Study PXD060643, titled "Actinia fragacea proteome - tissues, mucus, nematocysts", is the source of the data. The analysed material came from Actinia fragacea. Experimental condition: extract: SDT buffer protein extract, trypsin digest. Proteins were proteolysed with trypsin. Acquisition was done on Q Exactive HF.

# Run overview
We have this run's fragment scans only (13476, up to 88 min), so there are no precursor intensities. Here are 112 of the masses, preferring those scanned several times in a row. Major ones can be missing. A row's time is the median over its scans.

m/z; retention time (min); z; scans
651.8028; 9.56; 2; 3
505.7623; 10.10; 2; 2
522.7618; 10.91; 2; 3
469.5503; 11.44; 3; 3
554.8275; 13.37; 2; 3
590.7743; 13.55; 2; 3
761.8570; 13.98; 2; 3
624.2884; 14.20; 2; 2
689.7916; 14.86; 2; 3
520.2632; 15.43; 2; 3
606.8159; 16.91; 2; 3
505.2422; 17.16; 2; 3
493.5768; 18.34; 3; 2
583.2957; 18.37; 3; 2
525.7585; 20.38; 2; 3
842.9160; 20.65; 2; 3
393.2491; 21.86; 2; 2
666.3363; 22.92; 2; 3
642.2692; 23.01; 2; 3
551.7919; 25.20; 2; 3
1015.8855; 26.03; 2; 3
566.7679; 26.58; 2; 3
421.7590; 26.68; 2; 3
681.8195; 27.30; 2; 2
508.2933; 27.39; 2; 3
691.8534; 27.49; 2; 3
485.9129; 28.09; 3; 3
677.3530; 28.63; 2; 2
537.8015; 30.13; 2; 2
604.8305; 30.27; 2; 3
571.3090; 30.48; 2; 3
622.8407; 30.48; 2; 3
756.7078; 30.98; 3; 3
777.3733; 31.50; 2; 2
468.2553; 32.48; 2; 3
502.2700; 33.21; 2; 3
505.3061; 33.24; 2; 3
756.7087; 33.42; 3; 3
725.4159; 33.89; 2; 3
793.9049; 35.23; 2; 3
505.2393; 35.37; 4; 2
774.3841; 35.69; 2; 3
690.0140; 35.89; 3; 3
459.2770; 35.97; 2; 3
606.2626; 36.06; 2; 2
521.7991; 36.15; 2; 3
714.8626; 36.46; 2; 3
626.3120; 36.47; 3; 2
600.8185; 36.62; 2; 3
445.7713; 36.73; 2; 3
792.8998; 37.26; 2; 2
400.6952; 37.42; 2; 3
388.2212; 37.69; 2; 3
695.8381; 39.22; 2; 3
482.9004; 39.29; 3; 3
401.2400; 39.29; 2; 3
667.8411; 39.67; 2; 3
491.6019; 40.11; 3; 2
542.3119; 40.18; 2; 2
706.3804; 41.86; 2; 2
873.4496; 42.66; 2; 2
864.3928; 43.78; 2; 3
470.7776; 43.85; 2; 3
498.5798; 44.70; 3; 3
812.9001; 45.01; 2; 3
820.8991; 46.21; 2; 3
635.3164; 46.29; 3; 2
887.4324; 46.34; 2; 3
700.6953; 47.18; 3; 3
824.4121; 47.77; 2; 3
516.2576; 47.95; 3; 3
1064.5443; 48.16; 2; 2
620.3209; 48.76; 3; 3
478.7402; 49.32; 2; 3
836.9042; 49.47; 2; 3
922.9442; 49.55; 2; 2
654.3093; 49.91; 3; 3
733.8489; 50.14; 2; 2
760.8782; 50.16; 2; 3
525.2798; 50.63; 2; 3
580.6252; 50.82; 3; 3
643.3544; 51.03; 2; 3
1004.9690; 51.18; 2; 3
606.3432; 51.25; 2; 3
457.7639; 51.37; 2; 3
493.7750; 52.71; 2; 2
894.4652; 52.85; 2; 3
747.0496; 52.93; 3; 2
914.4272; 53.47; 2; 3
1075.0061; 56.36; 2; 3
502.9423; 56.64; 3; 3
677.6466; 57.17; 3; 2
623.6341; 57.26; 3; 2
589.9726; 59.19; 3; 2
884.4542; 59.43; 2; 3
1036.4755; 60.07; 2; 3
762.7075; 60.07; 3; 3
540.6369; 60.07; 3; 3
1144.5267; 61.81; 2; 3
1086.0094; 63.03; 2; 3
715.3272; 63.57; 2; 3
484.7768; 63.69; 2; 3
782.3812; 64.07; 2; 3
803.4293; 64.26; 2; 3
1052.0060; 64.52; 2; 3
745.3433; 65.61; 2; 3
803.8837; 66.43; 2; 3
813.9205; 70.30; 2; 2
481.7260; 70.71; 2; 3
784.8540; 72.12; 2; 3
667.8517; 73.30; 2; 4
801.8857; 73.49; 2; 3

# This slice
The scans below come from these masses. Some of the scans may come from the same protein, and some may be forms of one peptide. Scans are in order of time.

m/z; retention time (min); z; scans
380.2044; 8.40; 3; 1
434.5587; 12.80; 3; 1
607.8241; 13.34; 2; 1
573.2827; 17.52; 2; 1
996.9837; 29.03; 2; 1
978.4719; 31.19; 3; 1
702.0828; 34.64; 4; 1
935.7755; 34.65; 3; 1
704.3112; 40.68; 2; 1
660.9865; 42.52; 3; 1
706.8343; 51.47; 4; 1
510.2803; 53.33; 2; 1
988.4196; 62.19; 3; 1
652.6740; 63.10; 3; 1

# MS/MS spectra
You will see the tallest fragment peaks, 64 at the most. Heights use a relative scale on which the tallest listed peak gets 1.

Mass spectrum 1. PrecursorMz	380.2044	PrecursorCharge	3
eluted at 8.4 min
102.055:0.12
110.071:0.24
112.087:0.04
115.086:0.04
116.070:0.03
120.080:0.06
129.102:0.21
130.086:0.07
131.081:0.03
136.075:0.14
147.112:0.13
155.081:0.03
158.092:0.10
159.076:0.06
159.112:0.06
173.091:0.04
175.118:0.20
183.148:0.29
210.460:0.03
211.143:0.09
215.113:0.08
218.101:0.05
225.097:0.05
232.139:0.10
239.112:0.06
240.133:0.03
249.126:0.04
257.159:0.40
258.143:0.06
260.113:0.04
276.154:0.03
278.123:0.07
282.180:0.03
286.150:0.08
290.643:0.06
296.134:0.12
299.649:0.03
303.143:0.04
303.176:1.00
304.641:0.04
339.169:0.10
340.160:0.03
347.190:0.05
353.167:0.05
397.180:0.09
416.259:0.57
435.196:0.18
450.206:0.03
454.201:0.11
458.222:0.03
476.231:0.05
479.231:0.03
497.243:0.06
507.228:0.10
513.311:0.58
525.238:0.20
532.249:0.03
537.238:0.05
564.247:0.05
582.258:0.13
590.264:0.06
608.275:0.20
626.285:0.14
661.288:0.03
Assignment: ASHTGATPIAGR, 0.99
Protein: Small ribosomal subunit protein uS2 (LOC116294281, A0A6P8HMW0, Actinia tenebrosa)
What each peak is: y_3 303.18; y_5 513.31; y_4 416.26; y_5 2+ 257.16; PI-CO internal 183.15; immonium H 110.07; b_6 525.24; y_1 175.12; b_7-H2O 608.28; b_7 626.29; b_3 296.13; b_5 454.20; b_6-H2O 507.23; y_2 232.14; y_1-NH3 158.09; PI internal 211.14; b_4 397.18; y_2-NH3 215.11; y_3-NH3 286.15; b_3-H2O 278.12; a_6 497.24; b_2 159.08; HT internal 239.11; b_8-H2O 2+ 353.17; SH internal 225.10; b_7-H2O 2+ 304.64; AT internal 173.09; immonium R-NH3 112.09; PIA internal 282.18; AT-H2O internal 155.08; a_2 131.08

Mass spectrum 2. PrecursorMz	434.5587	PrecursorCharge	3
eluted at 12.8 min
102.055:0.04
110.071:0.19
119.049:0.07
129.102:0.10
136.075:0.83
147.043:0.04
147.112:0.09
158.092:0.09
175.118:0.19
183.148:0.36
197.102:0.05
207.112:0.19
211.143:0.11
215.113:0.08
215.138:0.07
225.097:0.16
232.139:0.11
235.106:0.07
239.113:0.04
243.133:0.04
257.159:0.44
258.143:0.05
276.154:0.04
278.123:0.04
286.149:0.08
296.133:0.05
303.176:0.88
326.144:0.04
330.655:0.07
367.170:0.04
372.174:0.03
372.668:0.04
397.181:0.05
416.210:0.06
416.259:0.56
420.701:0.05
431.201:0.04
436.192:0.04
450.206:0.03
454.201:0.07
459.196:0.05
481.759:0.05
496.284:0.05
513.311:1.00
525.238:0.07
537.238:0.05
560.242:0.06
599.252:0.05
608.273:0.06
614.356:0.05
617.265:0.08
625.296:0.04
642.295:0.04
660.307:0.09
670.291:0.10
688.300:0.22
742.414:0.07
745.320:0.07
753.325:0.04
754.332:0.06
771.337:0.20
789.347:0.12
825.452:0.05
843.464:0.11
Compared with scan 1, this peptide measures about 163.06 Da heavier. The peaks in common include scan 1's y_1, y_2, y_3, y_4, y_5 and y_5 2+. Moved by the same mass: that scan's b_3 to 459.20 (b_4 here), b_4 to 560.24 (b_5 here), b_5 to 617.27 (b_6 here), b_6 to 688.30 (b_7 here), b_7 to 789.35 (b_8 here).
Assignment: YASHTGATPIAGR, 0.99
Protein: Small ribosomal subunit protein uS2 (LOC116294281, A0A6P8HMW0, Actinia tenebrosa)
What each peak is: y_5 513.31; y_3 303.18; immonium Y 136.08; y_4 416.26; y_5 2+ 257.16; PI-CO internal 183.15; b_7 688.30; b_8-H2O 771.34; y_1 175.12; a_2 207.11; immonium H 110.07; SH internal 225.10; b_8 789.35; y_9 843.46; PI internal 211.14; y_2 232.14; b_7-H2O 670.29; y_1-NH3 158.09; a_7 660.31; y_3-NH3 286.15; b_6 617.27; y_2-NH3 215.11; b_2 235.11; y_8 742.41; b_5 560.24; ASH internal 296.13; b_4 459.20; b_6-H2O 599.25; y_10-H2O 2+ 481.76; ASHT internal 397.18; y_9-H2O 825.45; SH-CO internal 197.10; y_5-NH3 496.28; y_6 614.36; SHT internal 326.14; a_4 431.20; HT internal 239.11; ASH-H2O internal 278.12; HTGA internal 367.17

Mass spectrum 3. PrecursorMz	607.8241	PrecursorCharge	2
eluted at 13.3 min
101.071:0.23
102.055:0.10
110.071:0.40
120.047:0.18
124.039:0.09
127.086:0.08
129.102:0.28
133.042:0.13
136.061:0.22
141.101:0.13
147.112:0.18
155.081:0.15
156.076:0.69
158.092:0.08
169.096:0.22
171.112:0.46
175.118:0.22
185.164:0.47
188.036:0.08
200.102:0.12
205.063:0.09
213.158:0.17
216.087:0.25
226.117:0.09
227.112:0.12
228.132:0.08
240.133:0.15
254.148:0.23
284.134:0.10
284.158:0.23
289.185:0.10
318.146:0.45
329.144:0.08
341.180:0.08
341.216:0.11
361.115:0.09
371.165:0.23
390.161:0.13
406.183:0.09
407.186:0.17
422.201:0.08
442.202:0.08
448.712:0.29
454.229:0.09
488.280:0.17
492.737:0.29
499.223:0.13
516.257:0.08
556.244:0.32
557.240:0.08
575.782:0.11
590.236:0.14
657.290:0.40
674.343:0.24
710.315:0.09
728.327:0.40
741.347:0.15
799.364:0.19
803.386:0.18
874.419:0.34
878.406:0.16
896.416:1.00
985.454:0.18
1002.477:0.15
Assignment: IVQAEGEAQAAK, 0.99
Protein: Prohibitin (LOC116300145, A0A6P8IE11, Actinia tenebrosa)
What each peak is: a_2 185.16; y_9 874.42; y_10-H2O 2+ 492.74; y_1-H2O 129.10; y_7 674.34; immonium Q 101.07; y_8 803.39; y_10-NH3 985.45; y_1 147.11; b_2 213.16; y_5 488.28; y_10 1002.48; b_3 341.22; immonium E 102.06; y_3 289.19; QAE internal 329.14

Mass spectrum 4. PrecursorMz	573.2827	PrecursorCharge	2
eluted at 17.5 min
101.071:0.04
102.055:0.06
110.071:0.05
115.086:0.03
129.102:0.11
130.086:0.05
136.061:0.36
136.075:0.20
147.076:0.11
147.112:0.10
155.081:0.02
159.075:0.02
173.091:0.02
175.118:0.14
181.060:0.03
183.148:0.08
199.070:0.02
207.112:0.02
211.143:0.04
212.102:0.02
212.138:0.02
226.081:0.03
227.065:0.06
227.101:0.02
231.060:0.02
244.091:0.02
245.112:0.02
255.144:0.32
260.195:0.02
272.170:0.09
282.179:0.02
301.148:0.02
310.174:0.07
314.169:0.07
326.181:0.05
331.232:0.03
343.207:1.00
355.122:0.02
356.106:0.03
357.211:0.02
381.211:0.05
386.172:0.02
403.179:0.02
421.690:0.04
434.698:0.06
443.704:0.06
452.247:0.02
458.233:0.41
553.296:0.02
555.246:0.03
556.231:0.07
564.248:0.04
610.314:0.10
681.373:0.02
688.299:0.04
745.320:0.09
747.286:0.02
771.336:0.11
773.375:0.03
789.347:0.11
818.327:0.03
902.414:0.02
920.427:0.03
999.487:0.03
Relative to scan 2, the neutral mass is about 156.10 Da lighter. Recurring here: scan 2's b_7 and b_8. Shifted by that mass: scan 2's y_3 to 147.08 (y_2 here), y_5 to 357.21 (y_4 here).
Assignment: YASHTGATPIAG, 0.55
Protein: Small ribosomal subunit protein uS2 (LOC116294281, A0A6P8HMW0, Actinia tenebrosa), if the peptide is right
What each peak is: immonium Y 136.08; b_8 789.35; b_8-H2O 771.34; y_2 147.08; b_9 2+ 443.70; b_9-H2O 2+ 434.70; immonium H 110.07; b_7 688.30; b_10 999.49; y_4 357.21; b_8-H2O 2+ 386.17; a_2 207.11

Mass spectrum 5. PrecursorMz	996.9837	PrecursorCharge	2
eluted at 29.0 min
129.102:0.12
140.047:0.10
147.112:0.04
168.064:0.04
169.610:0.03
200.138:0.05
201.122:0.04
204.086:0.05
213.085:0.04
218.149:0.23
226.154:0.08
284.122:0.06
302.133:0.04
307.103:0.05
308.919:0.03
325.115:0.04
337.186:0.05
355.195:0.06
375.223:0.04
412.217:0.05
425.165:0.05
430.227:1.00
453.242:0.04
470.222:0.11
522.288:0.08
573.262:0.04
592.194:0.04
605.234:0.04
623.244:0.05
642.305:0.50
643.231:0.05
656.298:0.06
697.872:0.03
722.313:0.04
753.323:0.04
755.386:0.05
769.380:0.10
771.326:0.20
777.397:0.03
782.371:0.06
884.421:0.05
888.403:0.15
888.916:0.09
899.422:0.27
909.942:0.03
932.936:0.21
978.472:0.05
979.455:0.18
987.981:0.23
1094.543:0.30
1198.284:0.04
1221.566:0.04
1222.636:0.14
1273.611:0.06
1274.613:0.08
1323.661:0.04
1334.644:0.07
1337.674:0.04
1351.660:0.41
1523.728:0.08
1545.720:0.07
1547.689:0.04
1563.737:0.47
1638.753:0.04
Assignment: KPEDWDKPQNIPDPDAK, 0.99
Protein: Calreticulin (LOC116307343, A0A6P8J0L6, Actinia tenebrosa)
What each peak is: y_4 430.23; y_6 642.31; b_13 1563.74; b_11 1351.66; y_10 1094.54; b_7 899.42; precursor-H2O 2+ 987.98; y_2 218.15; y_16 2+ 932.94; b_6 771.33; b_8-NH3 979.46; b_15 2+ 888.40; y_11 1222.64; y_1-H2O 129.10; b_4 470.22; y_13 1523.73; b_2 226.15; b_13-H2O 1545.72; PDA internal 284.12; b_3 355.20; b_13 2+ 782.37; b_5 656.30; PDPD internal 425.17; PEDWD internal 643.23; y_2-H2O 200.14; b_3-H2O 337.19; y_4-H2O 412.22; y_7 755.39; y_14 1638.75; PD internal 213.09; a_11 1323.66; y_12 1337.67; b_6-H2O 753.32; y_1 147.11; PQNI internal 453.24; y_2-NH3 201.12

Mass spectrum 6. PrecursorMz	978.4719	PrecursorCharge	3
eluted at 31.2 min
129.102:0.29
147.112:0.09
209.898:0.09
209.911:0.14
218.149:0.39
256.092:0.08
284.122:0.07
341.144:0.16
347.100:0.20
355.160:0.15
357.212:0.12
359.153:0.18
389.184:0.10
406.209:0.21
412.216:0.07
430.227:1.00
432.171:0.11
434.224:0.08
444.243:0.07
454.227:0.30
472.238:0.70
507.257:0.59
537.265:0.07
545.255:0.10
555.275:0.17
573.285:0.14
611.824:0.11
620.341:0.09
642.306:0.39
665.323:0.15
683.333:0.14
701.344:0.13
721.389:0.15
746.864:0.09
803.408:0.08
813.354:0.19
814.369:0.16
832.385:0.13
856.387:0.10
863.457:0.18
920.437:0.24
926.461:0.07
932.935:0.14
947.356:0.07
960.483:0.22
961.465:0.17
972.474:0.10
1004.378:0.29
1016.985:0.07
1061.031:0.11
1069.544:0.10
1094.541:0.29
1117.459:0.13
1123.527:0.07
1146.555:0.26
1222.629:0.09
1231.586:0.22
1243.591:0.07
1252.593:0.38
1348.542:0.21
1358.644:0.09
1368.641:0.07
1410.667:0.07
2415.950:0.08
Against scan 5, this peptide measures about 940.44 Da heavier. Recurring here: scan 5's y_1, y_2, y_4, y_6, y_10, y_11 and y_16 2+. Moved by the same mass, divided by the ion's charge: scan 5's b_4 to 1410.67 (b_12 here), b_13 2+ to 1252.59 (b_21 2+ here), b_15 2+ to 1358.64 (b_23 2+ here).
Assignment: KIDDPEDKKPEDWDKPQNIPDPDAK, 0.99
Protein: Calreticulin (LOC116307343, A0A6P8J0L6, Actinia tenebrosa)
What each peak is: y_4 430.23; b_4 472.24; y_6 642.31; y_2 218.15; b_21 2+ 1252.59; b_4-H2O 454.23; y_1-H2O 129.10; y_10 1094.54; b_19 2+ 1146.56; b_15 2+ 920.44; y_21 2+ 1231.59; b_7 813.35; PQNIPD internal 665.32; y_16 2+ 932.94; b_3 357.21; y_11 2+ 611.82; y_18 2+ 1061.03; y_5 545.26; precursor-H2O 3+ 972.47; b_9 1069.54; b_14 2+ 856.39; y_11 1222.63; b_23 2+ 1358.64; y_1 147.11; b_21-H2O 2+ 1243.59; a_4 444.24; y_4-H2O 412.22; PDA internal 284.12; b_12 1410.67

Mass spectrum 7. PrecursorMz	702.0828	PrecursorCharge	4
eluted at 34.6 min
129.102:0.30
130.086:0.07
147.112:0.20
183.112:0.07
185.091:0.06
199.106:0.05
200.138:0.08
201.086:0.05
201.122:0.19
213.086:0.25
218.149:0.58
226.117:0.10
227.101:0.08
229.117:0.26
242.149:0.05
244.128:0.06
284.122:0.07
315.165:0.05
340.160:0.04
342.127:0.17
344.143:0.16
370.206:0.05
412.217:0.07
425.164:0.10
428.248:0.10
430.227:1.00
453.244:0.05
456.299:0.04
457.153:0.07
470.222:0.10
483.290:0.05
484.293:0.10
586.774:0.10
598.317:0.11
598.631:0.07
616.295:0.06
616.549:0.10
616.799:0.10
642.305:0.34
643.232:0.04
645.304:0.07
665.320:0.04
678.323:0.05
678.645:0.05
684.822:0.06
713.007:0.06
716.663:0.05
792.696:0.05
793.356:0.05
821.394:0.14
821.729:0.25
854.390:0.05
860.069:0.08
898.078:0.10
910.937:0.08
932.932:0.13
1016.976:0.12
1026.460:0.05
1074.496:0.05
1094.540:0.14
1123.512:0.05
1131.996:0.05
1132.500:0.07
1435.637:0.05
Relative to scan 6, the neutral mass is about 128.09 Da lighter. Shared peaks include that scan's y_1, y_2, y_4, y_6, y_10 and y_16 2+. Moved by the same mass: that scan's b_3 to 229.12 (b_2 here), b_4 to 344.14 (b_3 here).
Assignment: IDDPEDKKPEDWDKPQNIPDPDAK, 0.90
Protein: Calreticulin (LOC116307343, A0A6P8J0L6, Actinia tenebrosa)
What each peak is: y_4 430.23; y_2 218.15; y_6 642.31; y_1-H2O 129.10; b_2 229.12; DP internal 213.09; y_21 3+ M+1 821.73; y_1 147.11; a_2 201.12; DPE internal 342.13; b_3 344.14; y_10 1094.54; y_21 3+ 821.39; y_16 2+ 932.93; PEDKK internal 598.32; y_21 4+ M+1 616.55; PQ internal 226.12; y_21 4+ M+2 616.80; PDPD internal 425.16; y_23 3+ 898.08; PEDK internal 470.22; y_2-H2O 200.14; PE internal 227.10; y_4-H2O 412.22; y_1-NH3 130.09; PDA internal 284.12; DDPE internal 457.15; DK internal 244.13; y_21 4+ 616.30; DP-CO internal 185.09; PQNI internal 453.24; b_20 3+ 792.70; PE-CO internal 199.11; KKPE internal 483.29; y_3-H2O 315.17; PEDWD internal 643.23; PQNIPD internal 665.32; PQN internal 340.16

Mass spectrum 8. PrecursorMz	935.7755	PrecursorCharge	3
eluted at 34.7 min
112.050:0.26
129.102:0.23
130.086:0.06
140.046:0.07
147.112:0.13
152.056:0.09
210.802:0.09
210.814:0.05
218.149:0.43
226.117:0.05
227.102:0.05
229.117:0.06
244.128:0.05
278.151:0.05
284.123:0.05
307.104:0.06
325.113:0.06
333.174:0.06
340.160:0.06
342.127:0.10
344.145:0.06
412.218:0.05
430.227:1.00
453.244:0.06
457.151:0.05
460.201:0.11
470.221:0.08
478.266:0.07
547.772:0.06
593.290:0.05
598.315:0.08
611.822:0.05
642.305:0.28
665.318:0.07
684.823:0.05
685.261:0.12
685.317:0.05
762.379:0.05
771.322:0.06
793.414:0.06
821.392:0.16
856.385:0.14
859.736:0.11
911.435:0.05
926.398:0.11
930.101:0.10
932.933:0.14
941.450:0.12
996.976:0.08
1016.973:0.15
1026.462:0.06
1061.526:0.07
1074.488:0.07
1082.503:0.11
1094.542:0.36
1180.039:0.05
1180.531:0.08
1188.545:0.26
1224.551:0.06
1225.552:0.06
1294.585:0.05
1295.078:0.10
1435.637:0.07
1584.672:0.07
Same neutral mass as scan 7, at another charge and at about the same time. Recurring here: that scan's b_3, y_1, y_2, y_4, y_6, y_10, y_16 2+ and y_21 3+.
Assignment: IDDPEDKKPEDWDKPQNIPDPDAK, 0.99
Protein: Calreticulin (LOC116307343, A0A6P8J0L6, Actinia tenebrosa)
What each peak is: y_4 430.23; y_2 218.15; y_10 1094.54; y_6 642.31; b_20 2+ 1188.55; y_1-H2O 129.10; y_21 3+ 821.39; y_16 2+ 932.93; b_14 2+ 856.39; y_1 147.11; b_6 685.26; b_8 941.45; b_18 2+ 1082.50; y_22 3+ 859.74; precursor-NH3 3+ 930.10; b_22 2+ M+1 1295.08; DPE internal 342.13; PEDK internal 470.22; PEDKK internal 598.32; y_17 2+ 996.98; b_20-NH3 2+ M+1 1180.53; PQNIPD internal 665.32; b_3 344.15; PQN internal 340.16; y_10 2+ 547.77; PQNI internal 453.24; b_2 229.12; y_1-NH3 130.09; y_3 333.17; PEDWDK internal 771.32; PDA internal 284.12; PE internal 227.10; y_13 2+ 762.38; y_4-H2O 412.22; DK internal 244.13; b_22 2+ 1294.59; DDPE internal 457.15; y_11 2+ 611.82; b_20-NH3 2+ 1180.04; PQ internal 226.12

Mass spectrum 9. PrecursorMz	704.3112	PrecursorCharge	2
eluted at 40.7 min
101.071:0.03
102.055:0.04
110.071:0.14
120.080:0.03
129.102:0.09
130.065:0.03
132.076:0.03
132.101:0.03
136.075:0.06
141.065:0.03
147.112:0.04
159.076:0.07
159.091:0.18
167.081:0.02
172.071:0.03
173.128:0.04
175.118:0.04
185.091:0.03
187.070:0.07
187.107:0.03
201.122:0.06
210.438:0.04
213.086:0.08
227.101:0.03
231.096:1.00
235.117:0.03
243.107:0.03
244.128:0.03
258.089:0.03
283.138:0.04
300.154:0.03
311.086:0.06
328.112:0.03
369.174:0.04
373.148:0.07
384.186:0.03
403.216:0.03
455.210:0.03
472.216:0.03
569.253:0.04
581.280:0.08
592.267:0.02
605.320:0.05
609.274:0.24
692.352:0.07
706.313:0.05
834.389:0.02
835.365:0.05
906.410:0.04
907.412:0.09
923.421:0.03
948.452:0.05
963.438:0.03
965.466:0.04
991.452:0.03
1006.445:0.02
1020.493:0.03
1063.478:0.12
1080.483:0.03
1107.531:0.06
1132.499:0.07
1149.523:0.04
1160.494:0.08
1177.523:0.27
Assignment: GEWVHPEIDNPD, 0.99
Protein: Calreticulin (LOC116307343, A0A6P8J0L6, Actinia tenebrosa)
What each peak is: y_2 231.10; b_10 1177.52; b_5 609.27; immonium W 159.09; immonium H 110.07; b_9 1063.48; a_5 581.28; y_2-H2O 213.09; b_10-NH3 1160.49; a_2 159.08; b_2 187.07; b_3 373.15; b_7 835.37; b_8 948.45; PEIDN internal 569.25; a_10 1149.52; immonium E 102.06; HP internal 235.12; b_4 472.22; PE internal 227.10; y_3-NH3 328.11; PEID internal 455.21

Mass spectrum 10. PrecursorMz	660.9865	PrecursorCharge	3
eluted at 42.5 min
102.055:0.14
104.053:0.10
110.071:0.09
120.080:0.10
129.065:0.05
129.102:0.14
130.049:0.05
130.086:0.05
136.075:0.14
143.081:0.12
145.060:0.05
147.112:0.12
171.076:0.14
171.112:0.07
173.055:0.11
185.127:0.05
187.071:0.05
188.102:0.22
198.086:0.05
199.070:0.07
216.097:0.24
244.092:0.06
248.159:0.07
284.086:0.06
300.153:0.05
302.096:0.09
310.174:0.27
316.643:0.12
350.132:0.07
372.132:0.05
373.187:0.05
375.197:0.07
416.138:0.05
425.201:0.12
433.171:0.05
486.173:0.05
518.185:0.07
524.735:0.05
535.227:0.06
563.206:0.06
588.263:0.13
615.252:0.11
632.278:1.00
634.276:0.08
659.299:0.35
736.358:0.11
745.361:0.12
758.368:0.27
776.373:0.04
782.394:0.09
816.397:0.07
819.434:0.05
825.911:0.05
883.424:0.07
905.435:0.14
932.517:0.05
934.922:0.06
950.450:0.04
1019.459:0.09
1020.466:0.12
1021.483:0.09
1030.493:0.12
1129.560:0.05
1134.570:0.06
Assignment: NTDSPLSHVDVAIPC[Carbamidomethyl]NNK, 0.99
Protein: Small ribosomal subunit protein uS2 (LOC116294281, A0A6P8HMW0, Actinia tenebrosa)
What each peak is: y_5 632.28; b_2 216.10; y_3 2+ 188.10; y_1-H2O 129.10; y_1 147.11; y_5 2+ 316.64; y_6 745.36; y_9 1030.49; y_5-NH3 615.25; immonium H 110.07; y_14 2+ 782.39; VA internal 171.11; y_7 816.40; b_2-NH3 199.07; y_3 375.20; y_16 2+ 883.42; y_4 535.23; y_10 1129.56; y_1-NH3 130.09; y_6 2+ 373.19; AI internal 185.13; y_15 2+ 825.91; PC[Carbamidomethyl]NN internal 486.17; b_10-H2O 2+ 524.74; PC[Carbamidomethyl]N internal 372.13; b_2-H2O 198.09

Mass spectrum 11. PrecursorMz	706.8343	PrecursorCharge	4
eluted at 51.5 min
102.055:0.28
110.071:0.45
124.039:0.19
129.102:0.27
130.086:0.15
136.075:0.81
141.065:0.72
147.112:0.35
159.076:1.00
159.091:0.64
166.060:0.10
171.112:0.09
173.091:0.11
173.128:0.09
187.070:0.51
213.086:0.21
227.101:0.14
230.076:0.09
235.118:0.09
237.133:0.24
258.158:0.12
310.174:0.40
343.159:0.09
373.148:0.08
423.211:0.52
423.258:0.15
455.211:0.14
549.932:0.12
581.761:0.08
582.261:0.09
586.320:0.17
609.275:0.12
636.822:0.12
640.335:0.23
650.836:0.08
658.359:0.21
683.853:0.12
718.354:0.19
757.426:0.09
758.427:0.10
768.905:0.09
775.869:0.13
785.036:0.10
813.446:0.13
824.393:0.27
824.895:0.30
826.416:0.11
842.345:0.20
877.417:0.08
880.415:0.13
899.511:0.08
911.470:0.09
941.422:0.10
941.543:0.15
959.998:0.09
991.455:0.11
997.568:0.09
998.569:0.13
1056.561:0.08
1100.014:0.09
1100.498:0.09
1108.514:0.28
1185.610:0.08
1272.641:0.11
Compared with scan 9, the neutral mass is about 1416.70 Da heavier. Shared peaks include scan 9's b_2, b_3 and b_5.
Assignment: GEWVHPEIDNPDYSEDKNLYLYK, 0.99
Protein: Calreticulin (LOC116307343, A0A6P8J0L6, Actinia tenebrosa)
What each peak is: a_2 159.08; immonium Y 136.08; immonium W 159.09; WVH internal 423.21; b_2 187.07; immonium H 110.07; y_2 310.17; y_1 147.11; y_13 2+ M+1 824.90; y_18 2+ 1108.51; immonium E 102.06; y_1-H2O 129.10; y_13 2+ 824.39; VH internal 237.13; PD internal 213.09; y_11 2+ 718.35; y_4 586.32; y_3 423.26; y_7 941.54; y_1-NH3 130.09; PE internal 227.10; PEID internal 455.21; y_12 2+ 775.87; y_6 813.45; y_10 2+ 636.82; b_5 609.28; y_13 3+ 549.93; y_10 1272.64; y_19 3+ 785.04; DN internal 230.08; HP internal 235.12; IDN internal 343.16; y_8 1056.56; y_9 1185.61; b_3 373.15

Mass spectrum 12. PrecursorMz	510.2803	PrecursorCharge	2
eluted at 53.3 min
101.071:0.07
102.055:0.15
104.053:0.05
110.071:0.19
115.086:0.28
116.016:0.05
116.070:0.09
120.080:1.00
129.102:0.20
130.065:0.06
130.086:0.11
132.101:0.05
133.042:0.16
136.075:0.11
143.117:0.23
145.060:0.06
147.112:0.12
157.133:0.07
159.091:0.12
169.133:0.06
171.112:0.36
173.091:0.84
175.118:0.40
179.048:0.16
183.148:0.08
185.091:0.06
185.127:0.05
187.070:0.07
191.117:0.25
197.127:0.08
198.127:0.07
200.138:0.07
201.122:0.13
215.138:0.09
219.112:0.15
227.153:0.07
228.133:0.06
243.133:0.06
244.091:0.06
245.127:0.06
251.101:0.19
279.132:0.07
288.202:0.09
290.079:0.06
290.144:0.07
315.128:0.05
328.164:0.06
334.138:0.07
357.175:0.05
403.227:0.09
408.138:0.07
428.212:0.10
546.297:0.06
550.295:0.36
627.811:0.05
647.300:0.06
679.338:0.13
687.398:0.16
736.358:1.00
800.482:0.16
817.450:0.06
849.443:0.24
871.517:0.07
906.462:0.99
Assignment: IGLGEFIDR, 0.99
Protein: Uncharacterized protein LOC116296574 isoform X1 (LOC116296574, A0A6P8HYU6, Actinia tenebrosa)
What each peak is: immonium F 120.08; y_6 736.36; y_8 906.46; y_1 175.12; y_4 550.30; b_2 171.11; y_7 849.44; a_2 143.12; immonium E 102.06; y_5 679.34; y_3 403.23; GEF internal 334.14; GE internal 187.07; y_2 290.14; GLG internal 228.13; GLGE internal 357.18

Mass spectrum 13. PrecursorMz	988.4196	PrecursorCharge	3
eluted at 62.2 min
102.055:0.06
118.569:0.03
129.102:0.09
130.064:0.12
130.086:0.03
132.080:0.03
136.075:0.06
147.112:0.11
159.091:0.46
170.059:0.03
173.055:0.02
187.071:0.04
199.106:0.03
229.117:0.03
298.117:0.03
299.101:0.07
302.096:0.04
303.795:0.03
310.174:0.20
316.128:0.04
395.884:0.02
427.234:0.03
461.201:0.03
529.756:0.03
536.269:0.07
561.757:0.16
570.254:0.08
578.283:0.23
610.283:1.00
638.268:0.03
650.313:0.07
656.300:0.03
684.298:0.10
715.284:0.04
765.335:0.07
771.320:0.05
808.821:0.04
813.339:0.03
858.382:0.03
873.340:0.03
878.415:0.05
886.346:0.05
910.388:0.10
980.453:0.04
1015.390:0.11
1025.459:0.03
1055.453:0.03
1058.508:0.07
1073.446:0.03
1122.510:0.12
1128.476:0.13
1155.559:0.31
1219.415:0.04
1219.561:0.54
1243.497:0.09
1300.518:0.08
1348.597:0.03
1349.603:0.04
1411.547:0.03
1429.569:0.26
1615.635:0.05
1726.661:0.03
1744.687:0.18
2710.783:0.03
Assignment: KPEDWDDEIDGEWEPPM[Oxidation]IDNPEYK, 0.99
Protein: Calreticulin (LOC116307343, A0A6P8J0L6, Actinia tenebrosa)
What each peak is: y_10 2+ 610.28; y_10 1219.56; immonium W 159.09; y_10-CH4SO 1155.56; b_12 1429.57; y_10-CH4SO 2+ 578.28; y_2 310.17; b_14 1744.69; y_9 2+ 561.76; b_9 1128.48; y_9 1122.51; y_1 147.11; b_8 1015.39; PPM[Oxidation]IDN internal 684.30; b_10 1243.50; y_1-H2O 129.10; b_11 1300.52; PPM[Oxidation]ID internal 570.25; y_5 650.31; y_4 536.27; y_9-CH4SO 1058.51; y_6 765.34; immonium E 102.06; immonium Y 136.08; b_7 886.35; b_13 1615.64; b_6 771.32; y_7 878.42; EW internal 316.13; b_12 2+ 715.28; DGE internal 302.10; GE internal 187.07; y_11 M+1 1349.60; y_1-NH3 130.09; y_11 1348.60; b_5 656.30; b_14-H2O 1726.66; y_8 1025.46; b_12-H2O 1411.55; EW-H2O internal 298.12; y_9-CH4SO 2+ 529.76; ID internal 229.12; DG internal 173.06

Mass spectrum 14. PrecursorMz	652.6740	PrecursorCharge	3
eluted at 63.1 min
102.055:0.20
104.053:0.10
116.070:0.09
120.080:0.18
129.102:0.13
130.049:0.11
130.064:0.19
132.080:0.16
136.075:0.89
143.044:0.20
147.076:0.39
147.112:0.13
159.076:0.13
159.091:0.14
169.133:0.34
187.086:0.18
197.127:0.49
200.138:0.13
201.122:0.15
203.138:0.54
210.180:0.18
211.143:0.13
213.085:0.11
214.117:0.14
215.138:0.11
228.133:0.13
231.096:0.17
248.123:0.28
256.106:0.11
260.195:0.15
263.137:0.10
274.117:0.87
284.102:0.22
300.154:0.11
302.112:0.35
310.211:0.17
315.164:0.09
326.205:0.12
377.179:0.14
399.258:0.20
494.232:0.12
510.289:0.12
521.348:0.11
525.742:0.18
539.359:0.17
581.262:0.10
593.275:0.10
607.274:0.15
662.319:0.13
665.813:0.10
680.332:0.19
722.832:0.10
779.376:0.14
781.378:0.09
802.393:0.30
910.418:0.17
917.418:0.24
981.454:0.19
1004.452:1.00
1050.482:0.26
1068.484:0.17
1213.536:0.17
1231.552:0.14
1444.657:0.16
Assignment: IDHQSVTEASYVNIPVIA, 0.99
Protein: Small ribosomal subunit protein uS2 (LOC116294281, A0A6P8HMW0, Actinia tenebrosa)
What each peak is: immonium Y 136.08; y_2 203.14; b_10-H2O 1050.48; immonium E 102.06; y_4 399.26; b_9 981.45; b_6 680.33; b_10-H2O 2+ 525.74; b_11-H2O 1213.54; b_8 910.42; b_10 1068.48; IPV internal 310.21; b_13 1444.66; a_2 201.12; b_11-H2O 2+ 607.27; YVN internal 377.18; b_14 2+ 779.38; b_11 1231.55; b_6-H2O 662.32; b_4 494.23; b_12 2+ 665.81; b_5 581.26; b_13 2+ 722.83; b_7 781.38; QSV internal 315.16

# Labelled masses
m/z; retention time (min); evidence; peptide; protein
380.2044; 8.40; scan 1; ASHTGATPIAGR; Small ribosomal subunit protein uS2 (A0A6P8HMW0)
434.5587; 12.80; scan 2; YASHTGATPIAGR; Small ribosomal subunit protein uS2 (A0A6P8HMW0)
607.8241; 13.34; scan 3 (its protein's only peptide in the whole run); IVQAEGEAQAAK; Prohibitin (A0A6P8IE11) (rests on one peptide)
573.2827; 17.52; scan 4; YASHTGATPIAG (uncertain); Small ribosomal subunit protein uS2 (A0A6P8HMW0), if the peptide is right
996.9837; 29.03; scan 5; KPEDWDKPQNIPDPDAK; Calreticulin (A0A6P8J0L6)
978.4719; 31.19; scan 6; KIDDPEDKKPEDWDKPQNIPDPDAK; Calreticulin (A0A6P8J0L6)
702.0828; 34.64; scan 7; IDDPEDKKPEDWDKPQNIPDPDAK; Calreticulin (A0A6P8J0L6)
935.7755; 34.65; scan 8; IDDPEDKKPEDWDKPQNIPDPDAK; Calreticulin (A0A6P8J0L6)
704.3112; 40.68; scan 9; GEWVHPEIDNPD; Calreticulin (A0A6P8J0L6)
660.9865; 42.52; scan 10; NTDSPLSHVDVAIPC[Carbamidomethyl]NNK; Small ribosomal subunit protein uS2 (A0A6P8HMW0)
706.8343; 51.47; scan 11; GEWVHPEIDNPDYSEDKNLYLYK; Calreticulin (A0A6P8J0L6)
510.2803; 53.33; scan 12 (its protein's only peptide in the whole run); IGLGEFIDR; Uncharacterized protein LOC116296574 isoform X1 (A0A6P8HYU6) (rests on one peptide)
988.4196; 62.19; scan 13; KPEDWDDEIDGEWEPPM[Oxidation]IDNPEYK; Calreticulin (A0A6P8J0L6)
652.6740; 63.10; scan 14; IDHQSVTEASYVNIPVIA; Small ribosomal subunit protein uS2 (A0A6P8HMW0)

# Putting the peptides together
- Scans 1, 2, 10 and 14: 4 peptides of Small ribosomal subunit protein uS2 (LOC116294281, A0A6P8HMW0, Actinia tenebrosa). These scans cover residues 90-102, 129-146 and 149-166 of its 323 residues. Scan 4 may belong here too.
- Scans 5, 6, 7, 8, 9, 11 and 13: 6 peptides of Calreticulin (LOC116307343, A0A6P8J0L6, Actinia tenebrosa). These scans cover residues 223-271 and 286-308 of its 439 residues.